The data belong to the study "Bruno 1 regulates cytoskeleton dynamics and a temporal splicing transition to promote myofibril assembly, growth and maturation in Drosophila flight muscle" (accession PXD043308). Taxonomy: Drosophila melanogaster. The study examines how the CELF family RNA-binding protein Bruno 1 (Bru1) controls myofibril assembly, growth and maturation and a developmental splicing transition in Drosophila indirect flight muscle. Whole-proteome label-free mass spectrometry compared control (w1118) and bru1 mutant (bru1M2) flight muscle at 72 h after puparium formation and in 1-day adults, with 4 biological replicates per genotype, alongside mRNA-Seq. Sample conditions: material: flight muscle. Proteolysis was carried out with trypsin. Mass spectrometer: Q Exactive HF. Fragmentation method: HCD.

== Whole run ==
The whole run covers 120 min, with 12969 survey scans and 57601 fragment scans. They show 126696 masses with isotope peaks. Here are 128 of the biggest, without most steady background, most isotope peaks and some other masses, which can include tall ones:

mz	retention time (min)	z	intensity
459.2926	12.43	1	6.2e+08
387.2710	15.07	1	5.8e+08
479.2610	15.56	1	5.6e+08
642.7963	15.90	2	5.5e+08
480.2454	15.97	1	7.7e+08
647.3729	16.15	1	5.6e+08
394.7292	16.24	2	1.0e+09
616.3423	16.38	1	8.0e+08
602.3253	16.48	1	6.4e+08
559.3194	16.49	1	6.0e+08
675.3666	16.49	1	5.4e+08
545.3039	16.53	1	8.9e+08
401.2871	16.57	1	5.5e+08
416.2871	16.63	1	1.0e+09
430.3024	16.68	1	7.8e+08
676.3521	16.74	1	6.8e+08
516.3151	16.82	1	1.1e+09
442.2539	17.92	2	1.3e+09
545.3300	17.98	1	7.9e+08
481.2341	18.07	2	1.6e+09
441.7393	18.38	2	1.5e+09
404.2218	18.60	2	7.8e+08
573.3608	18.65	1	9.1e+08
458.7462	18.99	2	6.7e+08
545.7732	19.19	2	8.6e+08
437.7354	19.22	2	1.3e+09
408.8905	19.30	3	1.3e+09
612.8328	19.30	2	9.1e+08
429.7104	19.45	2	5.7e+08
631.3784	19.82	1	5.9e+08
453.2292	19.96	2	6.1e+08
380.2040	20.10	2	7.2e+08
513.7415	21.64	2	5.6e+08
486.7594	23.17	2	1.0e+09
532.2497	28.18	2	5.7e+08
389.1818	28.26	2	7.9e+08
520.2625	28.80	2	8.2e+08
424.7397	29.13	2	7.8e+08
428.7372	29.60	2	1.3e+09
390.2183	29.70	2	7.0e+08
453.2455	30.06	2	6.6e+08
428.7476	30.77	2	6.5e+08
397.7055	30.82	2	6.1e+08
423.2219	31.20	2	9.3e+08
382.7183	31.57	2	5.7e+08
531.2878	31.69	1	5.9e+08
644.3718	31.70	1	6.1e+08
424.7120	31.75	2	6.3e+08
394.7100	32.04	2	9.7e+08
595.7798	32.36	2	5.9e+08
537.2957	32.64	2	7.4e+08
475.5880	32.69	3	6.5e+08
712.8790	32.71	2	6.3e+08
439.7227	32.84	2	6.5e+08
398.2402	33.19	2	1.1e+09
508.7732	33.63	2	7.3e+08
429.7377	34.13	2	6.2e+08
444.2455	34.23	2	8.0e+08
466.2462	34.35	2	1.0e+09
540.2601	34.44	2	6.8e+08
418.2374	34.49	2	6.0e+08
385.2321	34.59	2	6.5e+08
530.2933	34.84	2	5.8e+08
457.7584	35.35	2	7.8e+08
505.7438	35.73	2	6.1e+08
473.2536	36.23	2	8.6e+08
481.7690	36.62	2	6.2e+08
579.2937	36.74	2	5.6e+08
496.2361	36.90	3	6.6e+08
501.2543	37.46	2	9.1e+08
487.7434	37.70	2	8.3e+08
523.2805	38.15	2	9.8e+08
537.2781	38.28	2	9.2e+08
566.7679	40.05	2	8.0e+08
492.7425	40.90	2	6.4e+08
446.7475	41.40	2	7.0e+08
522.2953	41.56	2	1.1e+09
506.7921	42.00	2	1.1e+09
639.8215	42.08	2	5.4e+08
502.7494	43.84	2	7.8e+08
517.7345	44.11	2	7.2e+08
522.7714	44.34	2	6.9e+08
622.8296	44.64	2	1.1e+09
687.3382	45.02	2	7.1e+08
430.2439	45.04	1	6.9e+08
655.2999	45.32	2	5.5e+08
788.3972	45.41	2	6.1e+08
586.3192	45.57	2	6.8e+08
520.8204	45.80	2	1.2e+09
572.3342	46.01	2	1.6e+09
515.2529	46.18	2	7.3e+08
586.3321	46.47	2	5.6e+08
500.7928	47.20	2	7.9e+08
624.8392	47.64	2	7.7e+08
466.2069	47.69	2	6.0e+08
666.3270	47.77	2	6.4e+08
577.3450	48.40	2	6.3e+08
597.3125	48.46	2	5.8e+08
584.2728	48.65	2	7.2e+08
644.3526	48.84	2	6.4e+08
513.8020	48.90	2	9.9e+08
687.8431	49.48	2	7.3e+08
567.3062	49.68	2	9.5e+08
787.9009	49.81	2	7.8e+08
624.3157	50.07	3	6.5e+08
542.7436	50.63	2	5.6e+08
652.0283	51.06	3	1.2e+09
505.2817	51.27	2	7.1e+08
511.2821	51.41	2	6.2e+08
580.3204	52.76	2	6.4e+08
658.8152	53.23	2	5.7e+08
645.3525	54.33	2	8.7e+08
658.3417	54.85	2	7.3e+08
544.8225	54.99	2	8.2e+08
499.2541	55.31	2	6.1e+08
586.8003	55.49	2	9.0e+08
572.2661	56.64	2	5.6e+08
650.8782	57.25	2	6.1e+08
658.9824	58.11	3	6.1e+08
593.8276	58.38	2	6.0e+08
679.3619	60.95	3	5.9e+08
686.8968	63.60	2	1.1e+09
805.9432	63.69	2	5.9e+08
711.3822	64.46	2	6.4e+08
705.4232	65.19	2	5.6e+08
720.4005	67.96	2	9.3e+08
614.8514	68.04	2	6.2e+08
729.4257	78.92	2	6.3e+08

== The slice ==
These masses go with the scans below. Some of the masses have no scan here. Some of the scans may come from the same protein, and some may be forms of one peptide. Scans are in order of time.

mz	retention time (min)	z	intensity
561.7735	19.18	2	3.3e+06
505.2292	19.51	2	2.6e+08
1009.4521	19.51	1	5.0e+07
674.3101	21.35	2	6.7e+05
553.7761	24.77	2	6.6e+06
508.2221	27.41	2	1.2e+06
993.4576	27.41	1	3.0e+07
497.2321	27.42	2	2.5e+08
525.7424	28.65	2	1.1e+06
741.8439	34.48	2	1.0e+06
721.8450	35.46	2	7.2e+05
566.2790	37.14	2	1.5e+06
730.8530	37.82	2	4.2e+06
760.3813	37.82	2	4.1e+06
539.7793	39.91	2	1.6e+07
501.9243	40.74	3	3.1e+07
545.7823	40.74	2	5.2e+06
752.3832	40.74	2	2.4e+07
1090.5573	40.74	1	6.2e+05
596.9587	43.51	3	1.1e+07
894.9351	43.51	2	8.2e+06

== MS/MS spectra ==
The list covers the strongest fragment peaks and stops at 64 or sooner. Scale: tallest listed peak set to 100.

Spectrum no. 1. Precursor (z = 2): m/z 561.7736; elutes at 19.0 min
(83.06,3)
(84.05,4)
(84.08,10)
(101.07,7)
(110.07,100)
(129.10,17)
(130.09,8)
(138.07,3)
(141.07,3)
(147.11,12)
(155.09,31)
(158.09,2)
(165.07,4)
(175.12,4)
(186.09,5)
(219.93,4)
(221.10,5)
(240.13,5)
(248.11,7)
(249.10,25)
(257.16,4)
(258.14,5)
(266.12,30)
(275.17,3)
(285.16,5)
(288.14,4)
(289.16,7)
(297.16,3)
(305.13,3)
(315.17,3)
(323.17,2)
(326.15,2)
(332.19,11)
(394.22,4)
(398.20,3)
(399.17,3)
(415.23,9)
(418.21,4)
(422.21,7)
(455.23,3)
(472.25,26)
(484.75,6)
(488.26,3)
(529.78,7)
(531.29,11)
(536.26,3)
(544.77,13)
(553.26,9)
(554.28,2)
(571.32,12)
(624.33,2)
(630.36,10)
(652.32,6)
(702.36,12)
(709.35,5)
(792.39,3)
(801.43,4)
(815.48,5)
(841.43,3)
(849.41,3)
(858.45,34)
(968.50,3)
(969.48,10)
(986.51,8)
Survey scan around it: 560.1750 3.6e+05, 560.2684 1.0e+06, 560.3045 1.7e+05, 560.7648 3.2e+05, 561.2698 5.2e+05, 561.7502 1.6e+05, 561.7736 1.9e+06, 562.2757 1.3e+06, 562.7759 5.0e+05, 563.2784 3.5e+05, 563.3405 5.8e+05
Ion assignments: 175.12 y1, 289.16 y2, 418.21 y3, 531.29 y4, 630.36 y5, 815.48 y6, 488.26 y7(2+), 158.09 y1-17, 529.78 prec-64(2+), 553.26 prec-17(2+), 84.05 imm(E-18)
Proposed sequence: M[Oxidation]C[Carbamidomethyl]K[Carbamidomethyl]VLENR
Reliability: 0.40

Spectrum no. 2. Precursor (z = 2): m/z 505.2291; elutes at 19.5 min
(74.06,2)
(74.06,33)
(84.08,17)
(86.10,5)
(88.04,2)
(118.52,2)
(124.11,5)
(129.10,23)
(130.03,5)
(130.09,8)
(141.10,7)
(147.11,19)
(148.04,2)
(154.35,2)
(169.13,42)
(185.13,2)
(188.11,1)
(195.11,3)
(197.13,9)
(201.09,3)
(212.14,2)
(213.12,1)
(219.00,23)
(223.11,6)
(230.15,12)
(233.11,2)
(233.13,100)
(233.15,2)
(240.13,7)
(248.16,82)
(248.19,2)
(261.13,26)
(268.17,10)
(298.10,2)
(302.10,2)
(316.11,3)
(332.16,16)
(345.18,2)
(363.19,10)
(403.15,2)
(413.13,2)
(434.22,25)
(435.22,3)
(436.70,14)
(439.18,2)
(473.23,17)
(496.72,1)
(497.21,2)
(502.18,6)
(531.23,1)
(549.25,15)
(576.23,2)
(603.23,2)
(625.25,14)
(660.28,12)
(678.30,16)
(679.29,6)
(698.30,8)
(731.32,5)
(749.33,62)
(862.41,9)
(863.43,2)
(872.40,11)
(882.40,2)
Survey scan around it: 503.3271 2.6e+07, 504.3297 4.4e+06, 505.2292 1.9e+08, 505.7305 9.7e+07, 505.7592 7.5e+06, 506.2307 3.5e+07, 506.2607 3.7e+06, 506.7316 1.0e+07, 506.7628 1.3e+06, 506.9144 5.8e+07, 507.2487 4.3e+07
Ion assignments: 147.11 y1, 248.16 y2, 363.19 y3, 434.22 y4, 549.25 y5, 678.30 y6, 749.33 y7, 862.41 y8, 261.13 b2, 332.16 b3, 576.23 b5, 129.10 y1-18, 130.09 y1-17, 230.15 y2-18, 345.18 y3-18, 660.28 y6-18, 731.32 y7-18, 197.13 b2-64, 268.17 b3-64, 698.30 b7-64, 233.13 a2, 473.23 prec-64(2+), 496.72 prec-17(2+), 185.13 internal LA, 201.09 internal AE, 298.10 internal AED-18, 302.10 internal DAD, 316.11 internal AED, 403.15 internal DADT, 74.06 imm(T), 84.08 imm(K-17), 86.10 imm(L/I), 88.04 imm(D), 497.21 prec-17(2+)+i
Proposed sequence: M[Oxidation]LAEDADTK
Reliability: 0.99

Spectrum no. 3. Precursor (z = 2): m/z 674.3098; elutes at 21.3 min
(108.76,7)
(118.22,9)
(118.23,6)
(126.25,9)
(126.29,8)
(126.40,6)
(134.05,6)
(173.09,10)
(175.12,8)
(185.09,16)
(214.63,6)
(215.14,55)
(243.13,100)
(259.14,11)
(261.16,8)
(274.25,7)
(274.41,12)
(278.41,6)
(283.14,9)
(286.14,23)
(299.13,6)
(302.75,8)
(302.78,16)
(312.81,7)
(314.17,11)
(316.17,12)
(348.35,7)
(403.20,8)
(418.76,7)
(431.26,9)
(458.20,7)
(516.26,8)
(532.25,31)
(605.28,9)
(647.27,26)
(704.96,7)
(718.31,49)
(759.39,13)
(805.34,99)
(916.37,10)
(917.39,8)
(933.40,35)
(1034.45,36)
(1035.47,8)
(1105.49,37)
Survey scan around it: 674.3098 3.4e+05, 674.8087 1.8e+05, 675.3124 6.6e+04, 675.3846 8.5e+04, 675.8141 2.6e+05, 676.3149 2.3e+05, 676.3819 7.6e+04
Ion assignments: 175.12 y1, 403.20 y3, 532.25 y4, 647.27 y5, 718.31 y6, 805.34 y7, 933.40 y8, 1034.45 y9, 1105.49 y10, 243.13 b2, 314.17 b3, 916.37 y8-17, 458.20 y8-18(2+), 215.14 a2, 173.09 internal AT
Proposed sequence: LEATQSADENNR
Reliability: 0.99

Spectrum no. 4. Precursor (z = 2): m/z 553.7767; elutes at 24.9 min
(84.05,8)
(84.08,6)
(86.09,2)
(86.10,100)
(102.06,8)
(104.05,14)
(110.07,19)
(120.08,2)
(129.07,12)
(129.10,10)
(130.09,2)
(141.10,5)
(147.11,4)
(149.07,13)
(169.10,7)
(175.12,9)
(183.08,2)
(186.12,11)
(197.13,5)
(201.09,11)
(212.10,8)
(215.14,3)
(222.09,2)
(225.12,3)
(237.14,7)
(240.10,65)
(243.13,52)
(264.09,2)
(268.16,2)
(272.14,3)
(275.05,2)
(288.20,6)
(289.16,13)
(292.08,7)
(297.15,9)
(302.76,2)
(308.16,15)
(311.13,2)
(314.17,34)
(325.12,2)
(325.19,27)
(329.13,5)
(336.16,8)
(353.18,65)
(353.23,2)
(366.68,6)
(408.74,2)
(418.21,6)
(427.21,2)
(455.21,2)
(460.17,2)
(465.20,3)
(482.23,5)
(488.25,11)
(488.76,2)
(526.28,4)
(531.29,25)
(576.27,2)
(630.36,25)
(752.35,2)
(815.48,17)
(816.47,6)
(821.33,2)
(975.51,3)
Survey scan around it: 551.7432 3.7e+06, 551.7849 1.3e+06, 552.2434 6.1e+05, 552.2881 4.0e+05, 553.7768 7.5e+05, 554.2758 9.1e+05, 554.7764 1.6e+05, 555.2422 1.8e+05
Ion assignments: 175.12 y1, 289.16 y2, 418.21 y3, 531.29 y4, 630.36 y5, 815.48 y6, 975.51 y7, 488.25 y7(2+), 292.08 b2, 576.27 b4, 272.14 y2-17, 460.17 b3-17, 264.09 a2, 84.05 imm(E-18), 86.10 imm(L/I), 102.06 imm(E), 104.05 imm(M)
Proposed sequence: MC[Carbamidomethyl]K[Carbamidomethyl]VLENR
Reliability: 0.90

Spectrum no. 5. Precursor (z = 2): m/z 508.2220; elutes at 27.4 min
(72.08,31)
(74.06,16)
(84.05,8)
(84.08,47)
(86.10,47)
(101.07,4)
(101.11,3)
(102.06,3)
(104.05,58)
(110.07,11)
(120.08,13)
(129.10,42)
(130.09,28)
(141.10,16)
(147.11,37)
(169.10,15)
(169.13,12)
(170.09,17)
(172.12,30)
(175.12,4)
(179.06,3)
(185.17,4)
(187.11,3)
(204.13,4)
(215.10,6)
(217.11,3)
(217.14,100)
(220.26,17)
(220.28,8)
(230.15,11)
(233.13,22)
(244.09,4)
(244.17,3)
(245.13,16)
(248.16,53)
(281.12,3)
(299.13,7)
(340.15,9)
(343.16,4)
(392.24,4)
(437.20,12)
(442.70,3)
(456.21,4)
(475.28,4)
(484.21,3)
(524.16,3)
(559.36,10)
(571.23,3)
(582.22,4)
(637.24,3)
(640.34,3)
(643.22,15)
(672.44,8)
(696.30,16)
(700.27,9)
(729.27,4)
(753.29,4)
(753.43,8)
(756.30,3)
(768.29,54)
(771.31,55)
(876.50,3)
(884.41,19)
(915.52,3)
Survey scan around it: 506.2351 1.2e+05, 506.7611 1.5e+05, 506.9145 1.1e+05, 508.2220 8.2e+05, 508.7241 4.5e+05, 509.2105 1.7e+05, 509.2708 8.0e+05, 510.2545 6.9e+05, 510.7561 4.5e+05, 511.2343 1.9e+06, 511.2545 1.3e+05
Ion assignments: 147.11 y1, 248.16 y2, 456.21 y4, 571.23 y5, 700.27 y6, 771.31 y7, 442.70 y8(2+), 245.13 b2, 768.29 b7, 129.10 y1-18, 130.09 y1-17, 230.15 y2-18, 217.14 a2, 74.06 imm(T), 84.05 imm(E-18), 84.08 imm(K-17), 86.10 imm(L/I), 101.11 imm(K), 102.06 imm(E), 104.05 imm(M)
Proposed sequence: MLAEDADTK, carrying a sodium ion in place of a proton (+21.982 Da) at an undetermined site
Reliability: 0.90

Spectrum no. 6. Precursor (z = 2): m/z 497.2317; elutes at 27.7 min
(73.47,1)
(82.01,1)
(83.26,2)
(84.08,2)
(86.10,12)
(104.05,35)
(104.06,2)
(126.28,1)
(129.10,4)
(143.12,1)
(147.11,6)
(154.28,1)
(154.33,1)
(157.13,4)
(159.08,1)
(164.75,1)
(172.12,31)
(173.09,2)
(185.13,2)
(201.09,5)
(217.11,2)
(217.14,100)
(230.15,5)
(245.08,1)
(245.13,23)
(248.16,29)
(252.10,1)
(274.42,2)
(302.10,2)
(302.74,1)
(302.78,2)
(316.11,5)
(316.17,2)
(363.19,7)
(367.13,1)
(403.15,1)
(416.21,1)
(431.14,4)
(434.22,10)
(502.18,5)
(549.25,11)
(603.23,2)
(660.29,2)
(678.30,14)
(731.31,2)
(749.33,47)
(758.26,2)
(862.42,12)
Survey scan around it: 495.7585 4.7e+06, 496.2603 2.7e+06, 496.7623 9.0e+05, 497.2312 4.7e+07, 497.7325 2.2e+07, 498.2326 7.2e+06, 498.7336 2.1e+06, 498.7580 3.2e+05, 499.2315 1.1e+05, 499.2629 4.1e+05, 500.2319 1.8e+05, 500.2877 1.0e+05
Against scan 2, the neutral mass is about 15.99 Da lighter. The peaks in common include that scan's y1, y2, y3, y4, y5, y6, y7 and y8. Shifted by that mass: that scan's b2 to 245.13, b3 to 316.17.
Ion assignments: 147.11 y1, 248.16 y2, 363.19 y3, 434.22 y4, 549.25 y5, 678.30 y6, 749.33 y7, 862.42 y8, 245.13 b2, 316.17 b3, 129.10 y1-18, 230.15 y2-18, 416.21 y4-18, 660.29 y6-18, 217.14 a2, 157.13 internal LA-28, 173.09 internal AE-28, 185.13 internal LA, 201.09 internal AE, 245.08 internal ED, 302.10 internal DAD, 316.11 internal AED, 403.15 internal DADT, 84.08 imm(K-17), 86.10 imm(L/I), 104.05 imm(M)
Proposed sequence: MLAEDADTK
Reliability: 0.99

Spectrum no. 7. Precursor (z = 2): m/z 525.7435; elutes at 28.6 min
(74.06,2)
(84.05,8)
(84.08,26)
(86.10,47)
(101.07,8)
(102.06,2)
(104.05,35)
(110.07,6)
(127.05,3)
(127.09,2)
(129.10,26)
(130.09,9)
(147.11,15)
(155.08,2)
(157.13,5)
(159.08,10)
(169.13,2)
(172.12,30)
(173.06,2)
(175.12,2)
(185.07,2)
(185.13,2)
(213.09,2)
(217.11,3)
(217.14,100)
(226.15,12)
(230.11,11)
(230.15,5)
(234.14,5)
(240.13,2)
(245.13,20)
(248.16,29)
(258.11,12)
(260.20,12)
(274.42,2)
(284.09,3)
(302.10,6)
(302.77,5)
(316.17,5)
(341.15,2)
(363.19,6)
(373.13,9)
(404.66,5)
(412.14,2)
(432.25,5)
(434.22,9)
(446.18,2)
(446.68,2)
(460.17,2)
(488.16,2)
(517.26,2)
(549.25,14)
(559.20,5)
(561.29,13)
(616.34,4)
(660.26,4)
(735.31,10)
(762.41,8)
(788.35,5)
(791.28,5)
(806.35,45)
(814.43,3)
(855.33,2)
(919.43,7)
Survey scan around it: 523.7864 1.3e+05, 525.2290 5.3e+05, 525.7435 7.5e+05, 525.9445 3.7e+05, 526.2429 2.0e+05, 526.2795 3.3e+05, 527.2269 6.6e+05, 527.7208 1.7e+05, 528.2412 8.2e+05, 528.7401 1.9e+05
Against scan 6, this peptide measures about 57.02 Da heavier. Shared peaks include that scan's b2, b3, y1, y2, y3, y4 and y5. Moved by the same mass: that scan's y6 to 735.31, y7 to 806.35, y8 to 919.43.
Ion assignments: 147.11 y1, 248.16 y2, 363.19 y3, 434.22 y4, 549.25 y5, 735.31 y6, 806.35 y7, 919.43 y8, 245.13 b2, 316.17 b3, 129.10 y1-18, 130.09 y1-17, 230.15 y2-18, 217.14 a2, 157.13 internal LA-28, 185.13 internal LA, 230.11 internal AE[Carbamidomethyl]-28, 258.11 internal AE[Carbamidomethyl], 284.09 internal E[Carbamidomethyl]D-18, 302.10 internal E[Carbamidomethyl]D, 373.13 internal AE[Carbamidomethyl]D, 488.16 internal E[Carbamidomethyl]DAD, 74.06 imm(T), 84.08 imm(K-17), 86.10 imm(L/I), 104.05 imm(M)
Proposed sequence: MLAE[Carbamidomethyl]DADTK
Reliability: 0.75

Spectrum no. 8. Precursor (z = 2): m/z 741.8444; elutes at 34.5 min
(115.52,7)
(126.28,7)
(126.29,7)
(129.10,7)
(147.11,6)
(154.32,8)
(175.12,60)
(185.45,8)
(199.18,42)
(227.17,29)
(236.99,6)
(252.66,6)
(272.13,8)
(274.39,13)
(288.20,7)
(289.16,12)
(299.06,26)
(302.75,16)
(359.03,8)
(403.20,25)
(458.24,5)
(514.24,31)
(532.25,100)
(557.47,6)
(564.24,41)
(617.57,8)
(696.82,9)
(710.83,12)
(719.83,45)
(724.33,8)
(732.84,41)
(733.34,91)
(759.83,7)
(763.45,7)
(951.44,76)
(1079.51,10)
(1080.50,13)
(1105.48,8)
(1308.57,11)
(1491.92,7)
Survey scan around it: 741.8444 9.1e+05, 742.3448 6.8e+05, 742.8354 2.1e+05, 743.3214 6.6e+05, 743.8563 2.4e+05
Relative to scan 3, this peptide measures about 135.07 Da heavier. The peaks in common include scan 3's y1, y3, y4 and y10.
Ion assignments: 175.12 y1, 289.16 y2, 403.20 y3, 532.25 y4, 1105.48 y10, 227.17 b2, 951.44 b9, 1308.57 b12, 272.13 y2-17, 514.24 y4-18, 199.18 a2, 732.84 prec-18(2+), 733.34 prec-17(2+)
Proposed sequence: LLEATQSADENNR + a sodium ion in place of a proton (+21.982 Da) (site open)
Reliability: 0.90

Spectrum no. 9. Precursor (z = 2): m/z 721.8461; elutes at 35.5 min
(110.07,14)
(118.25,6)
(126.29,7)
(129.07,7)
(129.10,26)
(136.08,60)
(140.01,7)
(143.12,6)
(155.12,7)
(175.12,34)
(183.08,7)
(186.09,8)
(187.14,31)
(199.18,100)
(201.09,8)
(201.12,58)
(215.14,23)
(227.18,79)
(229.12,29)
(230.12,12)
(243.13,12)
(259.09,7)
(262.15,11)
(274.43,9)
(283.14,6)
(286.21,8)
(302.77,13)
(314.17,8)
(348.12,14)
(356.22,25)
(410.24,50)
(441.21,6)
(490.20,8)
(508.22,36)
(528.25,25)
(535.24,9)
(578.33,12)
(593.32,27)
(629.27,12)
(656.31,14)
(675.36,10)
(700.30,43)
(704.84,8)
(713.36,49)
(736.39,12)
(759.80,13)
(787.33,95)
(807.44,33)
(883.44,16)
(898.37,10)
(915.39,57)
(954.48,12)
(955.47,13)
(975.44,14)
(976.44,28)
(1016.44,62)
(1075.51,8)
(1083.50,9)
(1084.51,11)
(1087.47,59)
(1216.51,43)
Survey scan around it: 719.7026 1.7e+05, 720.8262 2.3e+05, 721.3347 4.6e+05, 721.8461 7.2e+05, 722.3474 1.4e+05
Ion assignments: 175.12 y1, 629.27 y5, 700.30 y6, 787.33 y7, 915.39 y8, 1016.44 y9, 1087.47 y10, 1216.51 y11, 227.18 b2, 356.22 b3, 898.37 y8-17, 535.24 y10-18(2+), 656.31 y12-18(2+), 199.18 a2, 183.08 internal EA-18, 201.09 internal EA, 215.14 internal LE-28, 230.12 internal TQ, 243.13 internal LE, 314.17 internal LEA
Proposed sequence: LLEATQSAD[Dehydrated]ENNR
Reliability: 0.70
Also possible: LLEATQSADE[Dehydrated]NNR, probability 0.20

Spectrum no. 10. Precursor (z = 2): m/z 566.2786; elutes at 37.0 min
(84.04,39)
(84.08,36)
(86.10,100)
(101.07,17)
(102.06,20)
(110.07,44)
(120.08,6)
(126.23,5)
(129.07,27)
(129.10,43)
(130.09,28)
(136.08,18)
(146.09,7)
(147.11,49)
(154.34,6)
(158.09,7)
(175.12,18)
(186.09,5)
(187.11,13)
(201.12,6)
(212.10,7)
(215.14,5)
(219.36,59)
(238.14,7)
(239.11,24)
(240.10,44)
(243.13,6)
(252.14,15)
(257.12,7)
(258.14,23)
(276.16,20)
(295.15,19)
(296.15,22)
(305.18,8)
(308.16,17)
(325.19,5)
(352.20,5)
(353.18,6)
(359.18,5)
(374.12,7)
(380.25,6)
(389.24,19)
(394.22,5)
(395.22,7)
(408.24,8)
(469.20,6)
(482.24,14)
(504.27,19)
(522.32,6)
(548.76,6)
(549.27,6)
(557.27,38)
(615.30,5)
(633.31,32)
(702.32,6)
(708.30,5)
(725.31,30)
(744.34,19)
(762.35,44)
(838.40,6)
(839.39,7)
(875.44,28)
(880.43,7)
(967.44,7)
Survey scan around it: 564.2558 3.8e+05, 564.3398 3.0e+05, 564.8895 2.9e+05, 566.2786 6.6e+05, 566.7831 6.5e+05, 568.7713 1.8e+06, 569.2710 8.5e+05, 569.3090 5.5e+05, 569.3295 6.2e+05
Ion assignments: 147.11 y1, 276.16 y2, 389.24 y3, 504.27 y4, 633.31 y5, 762.35 y6, 875.44 y7, 257.12 b2, 129.10 y1-18, 130.09 y1-17, 258.14 y2-18, 615.30 y5-18, 744.34 y6-18, 239.11 b2-18, 240.10 b2-17, 352.20 b3-18, 353.18 b3-17, 725.31 b6-18, 838.40 b7-18, 967.44 b8-18, 101.07 a1, 557.27 prec-18(2+), 215.14 internal IE-28, 243.13 internal IE, 374.12 internal EED, 84.04 imm(E-18), 84.08 imm(K-17), 86.10 imm(L/I), 102.06 imm(E)
Proposed sequence: QQIEEDLEK
Reliability: 0.99

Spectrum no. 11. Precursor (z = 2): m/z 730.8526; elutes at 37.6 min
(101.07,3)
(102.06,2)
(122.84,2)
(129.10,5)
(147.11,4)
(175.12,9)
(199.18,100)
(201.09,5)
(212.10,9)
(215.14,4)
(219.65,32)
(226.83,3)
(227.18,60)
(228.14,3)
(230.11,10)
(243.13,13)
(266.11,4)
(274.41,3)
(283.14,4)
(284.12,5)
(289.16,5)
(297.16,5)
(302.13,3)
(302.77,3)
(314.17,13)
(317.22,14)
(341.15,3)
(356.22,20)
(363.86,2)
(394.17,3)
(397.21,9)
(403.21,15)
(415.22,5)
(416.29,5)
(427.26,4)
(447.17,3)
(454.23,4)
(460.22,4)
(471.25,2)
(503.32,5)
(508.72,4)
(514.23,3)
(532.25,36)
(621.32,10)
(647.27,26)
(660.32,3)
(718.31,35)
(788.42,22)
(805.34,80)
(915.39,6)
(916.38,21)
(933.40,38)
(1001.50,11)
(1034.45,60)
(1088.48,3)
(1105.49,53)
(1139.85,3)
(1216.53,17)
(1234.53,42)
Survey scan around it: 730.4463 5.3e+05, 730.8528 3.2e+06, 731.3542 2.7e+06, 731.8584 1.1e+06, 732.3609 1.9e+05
Against scan 8, the neutral mass is about 21.98 Da lighter. Shared peaks include scan 8's b2, y1, y2, y3, y4 and y10.
Ion assignments: 175.12 y1, 289.16 y2, 403.21 y3, 532.25 y4, 647.27 y5, 718.31 y6, 805.34 y7, 933.40 y8, 1034.45 y9, 1105.49 y10, 1234.53 y11, 227.18 b2, 356.22 b3, 427.26 b4, 514.23 y4-18, 394.17 y7-18(2+), 915.39 y8-18, 916.38 y8-17, 508.72 y9-18(2+), 199.18 a2, 201.09 internal EA, 212.10 internal TQ-18, 215.14 internal LE-28, 230.11 internal TQ, 243.13 internal LE, 284.12 internal EAT-18, 302.13 internal EAT, 314.17 internal LEA, 415.22 internal LEAT, 101.07 imm(Q), 102.06 imm(E)
Proposed sequence: LLEATQSADENNR
Reliability: 0.99

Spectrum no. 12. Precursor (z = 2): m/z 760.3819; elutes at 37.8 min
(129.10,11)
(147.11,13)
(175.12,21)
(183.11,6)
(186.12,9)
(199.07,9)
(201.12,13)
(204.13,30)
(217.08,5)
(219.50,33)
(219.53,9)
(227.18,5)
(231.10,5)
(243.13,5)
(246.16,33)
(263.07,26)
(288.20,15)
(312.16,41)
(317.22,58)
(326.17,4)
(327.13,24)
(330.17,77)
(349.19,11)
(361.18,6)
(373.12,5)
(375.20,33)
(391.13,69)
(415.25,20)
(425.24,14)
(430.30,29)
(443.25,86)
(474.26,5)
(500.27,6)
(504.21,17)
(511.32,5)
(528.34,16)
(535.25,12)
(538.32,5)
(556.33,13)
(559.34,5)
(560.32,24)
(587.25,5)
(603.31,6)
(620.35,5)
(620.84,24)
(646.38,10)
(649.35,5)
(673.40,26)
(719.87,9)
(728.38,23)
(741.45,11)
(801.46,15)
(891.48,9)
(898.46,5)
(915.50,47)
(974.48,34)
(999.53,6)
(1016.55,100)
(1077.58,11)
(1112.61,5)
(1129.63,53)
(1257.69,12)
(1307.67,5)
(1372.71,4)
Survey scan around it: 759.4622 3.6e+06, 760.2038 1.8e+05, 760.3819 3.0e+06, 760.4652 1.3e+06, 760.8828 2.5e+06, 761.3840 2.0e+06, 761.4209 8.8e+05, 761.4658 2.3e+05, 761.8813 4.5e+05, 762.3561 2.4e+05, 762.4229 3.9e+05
Ion assignments: 175.12 y1, 246.16 y2, 375.20 y3, 560.32 y4, 673.40 y5, 801.46 y6, 915.50 y7, 1016.55 y8, 1129.63 y9, 1257.69 y10, 1372.71 y11, 263.07 b2, 391.13 b3, 504.21 b4, 898.46 y7-17, 999.53 y8-17, 1112.61 y9-17, 620.35 y10-18(2+), 620.84 y10-17(2+), 199.07 b2-64, 327.13 b3-64, 373.12 b3-18, 587.25 b5-18, 728.38 prec-64(2+)
Proposed sequence: M[Oxidation]DQLTNQLK[Carbamidomethyl]EAR
Reliability: 0.75

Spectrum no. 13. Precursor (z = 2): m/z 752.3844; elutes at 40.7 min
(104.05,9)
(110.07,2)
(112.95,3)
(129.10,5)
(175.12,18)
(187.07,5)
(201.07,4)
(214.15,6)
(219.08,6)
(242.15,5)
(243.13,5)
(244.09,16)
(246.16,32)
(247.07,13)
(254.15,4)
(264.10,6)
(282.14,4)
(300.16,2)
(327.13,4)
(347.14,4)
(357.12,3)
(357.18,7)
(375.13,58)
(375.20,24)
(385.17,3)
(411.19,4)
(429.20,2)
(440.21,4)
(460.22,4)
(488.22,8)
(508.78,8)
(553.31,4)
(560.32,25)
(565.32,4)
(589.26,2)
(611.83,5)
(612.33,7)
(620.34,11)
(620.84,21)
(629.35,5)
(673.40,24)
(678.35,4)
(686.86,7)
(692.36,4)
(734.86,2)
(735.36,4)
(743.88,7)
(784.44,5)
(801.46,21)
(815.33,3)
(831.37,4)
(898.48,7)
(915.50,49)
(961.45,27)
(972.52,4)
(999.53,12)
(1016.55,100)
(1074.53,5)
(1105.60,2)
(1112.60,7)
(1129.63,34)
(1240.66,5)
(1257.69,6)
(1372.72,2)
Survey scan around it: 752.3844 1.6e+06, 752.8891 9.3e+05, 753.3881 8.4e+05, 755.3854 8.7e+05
Ion assignments: 175.12 y1, 246.16 y2, 375.20 y3, 560.32 y4, 673.40 y5, 801.46 y6, 915.50 y7, 1016.55 y8, 508.78 y8(2+), 1129.63 y9, 565.32 y9(2+), 1257.69 y10, 629.35 y10(2+), 1372.72 y11, 686.86 y11(2+), 247.07 b2, 375.13 b3, 488.22 b4, 589.26 b5, 831.37 b7, 784.44 y6-17, 898.48 y7-17, 999.53 y8-17, 1112.60 y9-17, 1240.66 y10-17, 620.34 y10-18(2+), 620.84 y10-17(2+), 678.35 y11-17(2+), 357.12 b3-18, 219.08 a2, 347.14 a3, 460.22 a4, 743.88 prec-17(2+), 214.15 internal QL-28, 242.15 internal QL, 244.09 internal DQ, 357.18 internal DQL, 104.05 imm(M)
Proposed sequence: MDQLTNQLK[Carbamidomethyl]EAR
Reliability: 0.75

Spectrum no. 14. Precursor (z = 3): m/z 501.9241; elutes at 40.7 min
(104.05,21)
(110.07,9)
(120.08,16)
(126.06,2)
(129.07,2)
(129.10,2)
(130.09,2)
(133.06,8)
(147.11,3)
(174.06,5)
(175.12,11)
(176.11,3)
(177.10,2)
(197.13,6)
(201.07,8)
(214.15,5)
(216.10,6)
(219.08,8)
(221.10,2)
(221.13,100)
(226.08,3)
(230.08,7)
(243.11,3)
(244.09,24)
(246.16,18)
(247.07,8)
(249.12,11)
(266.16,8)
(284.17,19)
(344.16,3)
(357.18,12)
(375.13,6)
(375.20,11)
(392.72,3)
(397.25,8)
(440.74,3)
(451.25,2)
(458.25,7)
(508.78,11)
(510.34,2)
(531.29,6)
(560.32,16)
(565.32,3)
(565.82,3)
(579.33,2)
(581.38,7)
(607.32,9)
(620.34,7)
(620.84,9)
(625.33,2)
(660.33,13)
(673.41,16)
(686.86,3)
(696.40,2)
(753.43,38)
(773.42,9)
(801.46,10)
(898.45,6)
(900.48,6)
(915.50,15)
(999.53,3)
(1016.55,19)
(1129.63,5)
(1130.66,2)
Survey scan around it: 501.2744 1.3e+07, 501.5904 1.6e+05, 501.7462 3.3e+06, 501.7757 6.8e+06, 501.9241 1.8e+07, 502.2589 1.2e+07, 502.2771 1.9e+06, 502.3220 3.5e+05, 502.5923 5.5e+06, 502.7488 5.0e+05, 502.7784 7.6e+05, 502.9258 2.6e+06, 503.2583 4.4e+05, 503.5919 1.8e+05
Ion assignments: 175.12 y1, 246.16 y2, 375.20 y3, 560.32 y4, 673.41 y5, 801.46 y6, 915.50 y7, 458.25 y7(2+), 1016.55 y8, 508.78 y8(2+), 1129.63 y9, 565.32 y9(2+), 686.86 y11(2+), 247.07 b2, 375.13 b3, 392.72 y6-17(2+), 999.53 y8-17, 620.34 y10-18(2+), 620.84 y10-17(2+), 219.08 a2, 344.16 internal TNQ, 357.18 internal DQL, 104.05 imm(M), 565.82 y9(2+)+i
Proposed sequence: MDQLTNQLK[Carbamidomethyl]EAR
Reliability: 0.90

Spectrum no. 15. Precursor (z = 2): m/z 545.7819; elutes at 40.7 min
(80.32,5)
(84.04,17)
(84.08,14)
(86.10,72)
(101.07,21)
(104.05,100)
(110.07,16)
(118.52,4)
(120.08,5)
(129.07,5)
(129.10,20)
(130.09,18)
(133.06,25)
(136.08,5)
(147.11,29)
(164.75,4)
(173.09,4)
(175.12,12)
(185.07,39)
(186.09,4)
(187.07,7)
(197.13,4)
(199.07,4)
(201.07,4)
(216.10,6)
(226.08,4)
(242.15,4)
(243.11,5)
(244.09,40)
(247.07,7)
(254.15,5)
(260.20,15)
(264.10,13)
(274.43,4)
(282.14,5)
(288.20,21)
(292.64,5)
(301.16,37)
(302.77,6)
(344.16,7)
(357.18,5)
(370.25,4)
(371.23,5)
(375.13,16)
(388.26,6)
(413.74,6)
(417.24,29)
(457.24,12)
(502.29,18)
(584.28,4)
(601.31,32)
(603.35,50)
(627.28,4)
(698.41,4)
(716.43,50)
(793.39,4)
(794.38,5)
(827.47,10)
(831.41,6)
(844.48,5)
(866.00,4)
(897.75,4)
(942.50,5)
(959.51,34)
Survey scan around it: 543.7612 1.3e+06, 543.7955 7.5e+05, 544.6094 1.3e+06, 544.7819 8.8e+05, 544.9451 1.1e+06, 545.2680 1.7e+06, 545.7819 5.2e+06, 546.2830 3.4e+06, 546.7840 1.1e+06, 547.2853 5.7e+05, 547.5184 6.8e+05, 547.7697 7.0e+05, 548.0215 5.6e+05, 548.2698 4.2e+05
Against scan 14, this peptide measures about 413.20 Da lighter. Shared peaks include scan 14's b2 and b3. Shifted by that mass: that scan's y4 to 147.11 (y1 here), y6 to 388.26 (y3 here), y7 to 502.29 (y4 here), y8 to 603.35 (y5 here), y9 to 716.43 (y6 here).
Ion assignments: 147.11 y1, 260.20 y2, 388.26 y3, 502.29 y4, 603.35 y5, 716.43 y6, 844.48 y7, 959.51 y8, 247.07 b2, 375.13 b3, 129.10 y1-18, 130.09 y1-17, 370.25 y3-18, 371.23 y3-17, 698.41 y6-18, 827.47 y7-17, 413.74 y7-18(2+), 942.50 y8-17, 216.10 internal TN, 242.15 internal QL, 243.11 internal NQ, 244.09 internal DQ, 344.16 internal TNQ, 357.18 internal DQL, 457.24 internal QLTN, 84.04 imm(Q-17), 84.08 imm(K-17), 86.10 imm(L/I), 101.07 imm(Q), 104.05 imm(M)
Proposed sequence: MDQLTNQLK
Reliability: 0.99

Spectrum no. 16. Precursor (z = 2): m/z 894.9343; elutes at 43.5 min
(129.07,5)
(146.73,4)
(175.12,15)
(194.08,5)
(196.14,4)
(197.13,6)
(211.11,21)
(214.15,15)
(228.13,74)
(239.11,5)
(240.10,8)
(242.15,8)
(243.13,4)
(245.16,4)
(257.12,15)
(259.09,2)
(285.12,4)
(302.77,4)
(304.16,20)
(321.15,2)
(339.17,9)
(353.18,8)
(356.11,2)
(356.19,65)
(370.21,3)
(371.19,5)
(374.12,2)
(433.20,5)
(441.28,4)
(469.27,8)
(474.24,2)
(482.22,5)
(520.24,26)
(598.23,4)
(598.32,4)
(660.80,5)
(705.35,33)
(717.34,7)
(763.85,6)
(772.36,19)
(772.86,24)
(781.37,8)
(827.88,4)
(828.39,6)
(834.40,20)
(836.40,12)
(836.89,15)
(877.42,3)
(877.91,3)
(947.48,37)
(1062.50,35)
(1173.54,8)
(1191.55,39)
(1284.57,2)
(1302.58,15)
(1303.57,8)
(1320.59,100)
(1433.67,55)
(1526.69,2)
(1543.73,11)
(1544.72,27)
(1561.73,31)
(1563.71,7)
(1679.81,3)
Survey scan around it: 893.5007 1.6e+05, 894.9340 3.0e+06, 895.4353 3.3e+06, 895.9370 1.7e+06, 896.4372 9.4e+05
Ion assignments: 175.12 y1, 304.16 y2, 433.20 y3, 520.24 y4, 705.35 y5, 834.40 y6, 947.48 y7, 474.24 y7(2+), 1062.50 y8, 1191.55 y9, 1320.59 y10, 660.80 y10(2+), 1433.67 y11, 717.34 y11(2+), 1561.73 y12, 781.37 y12(2+), 228.13 b2, 356.19 b3, 469.27 b4, 598.32 b5, 1173.54 y9-18, 1302.58 y10-18, 1303.57 y10-17, 1543.73 y12-18, 1544.72 y12-17, 772.36 y12-18(2+), 772.86 y12-17(2+), 836.40 y13-18(2+), 836.89 y13-17(2+), 211.11 b2-17, 339.17 b3-17, 441.28 a4, 214.15 internal QI-28, 242.15 internal QI, 243.13 internal IE, 257.12 internal QQ, 259.09 internal EE, 353.18 internal QIE-18, 356.11 internal EED-18, 370.21 internal QQI, 371.19 internal QIE, 374.12 internal EED
Proposed sequence: VQQIEEDLEK[Carbamidomethyl]SEER
Reliability: 0.90

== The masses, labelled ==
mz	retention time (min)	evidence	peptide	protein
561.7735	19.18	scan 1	M[Oxidation]C[Carbamidomethyl]K[Carbamidomethyl]VLENR (only a guess)	Tm2, if the peptide is right
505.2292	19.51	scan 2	M[Oxidation]LAEDADTK	Tm2
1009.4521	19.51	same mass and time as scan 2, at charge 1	M[Oxidation]LAEDADTK	Tm2
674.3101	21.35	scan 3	LEATQSADENNR	Tm2
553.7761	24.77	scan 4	MC[Carbamidomethyl]K[Carbamidomethyl]VLENR	Tm2
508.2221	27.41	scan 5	MLAEDADTK with a sodium ion in place of a proton (+21.982 Da); the site is not settled	Tm2
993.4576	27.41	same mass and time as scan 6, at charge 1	MLAEDADTK	Tm2
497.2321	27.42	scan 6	MLAEDADTK	Tm2
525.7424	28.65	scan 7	MLAE[Carbamidomethyl]DADTK (uncertain)	Tm2, if the peptide is right
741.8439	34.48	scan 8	LLEATQSADENNR plus a sodium ion in place of a proton (+21.982 Da), site not determined	Tm2
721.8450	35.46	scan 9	LLEATQSAD[Dehydrated]ENNR (site uncertain)	Tm2
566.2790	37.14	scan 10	QQIEEDLEK	Tm2
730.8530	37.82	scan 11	LLEATQSADENNR	Tm2
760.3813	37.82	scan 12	M[Oxidation]DQLTNQLK[Carbamidomethyl]EAR (uncertain)	Tm2, if the peptide is right
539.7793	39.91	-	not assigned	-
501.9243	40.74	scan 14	MDQLTNQLK[Carbamidomethyl]EAR	Tm2
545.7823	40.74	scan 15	MDQLTNQLK	Tm2
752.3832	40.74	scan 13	MDQLTNQLK[Carbamidomethyl]EAR (uncertain)	Tm2, if the peptide is right
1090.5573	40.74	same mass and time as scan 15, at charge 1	MDQLTNQLK	Tm2
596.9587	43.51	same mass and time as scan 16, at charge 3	VQQIEEDLEK[Carbamidomethyl]SEER	Tm2
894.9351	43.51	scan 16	VQQIEEDLEK[Carbamidomethyl]SEER	Tm2

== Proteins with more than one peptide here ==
- Scans 2, 3, 4, 5, 6, 8, 9, 10, 11, 14, 15 and 16: 8 peptides of Tropomyosin-2 (Tm2, P09491). These scans cover residues 92-105, 113-133 and 141-161 of its 284 residues. Scans 1, 7, 12 and 13 may belong here too.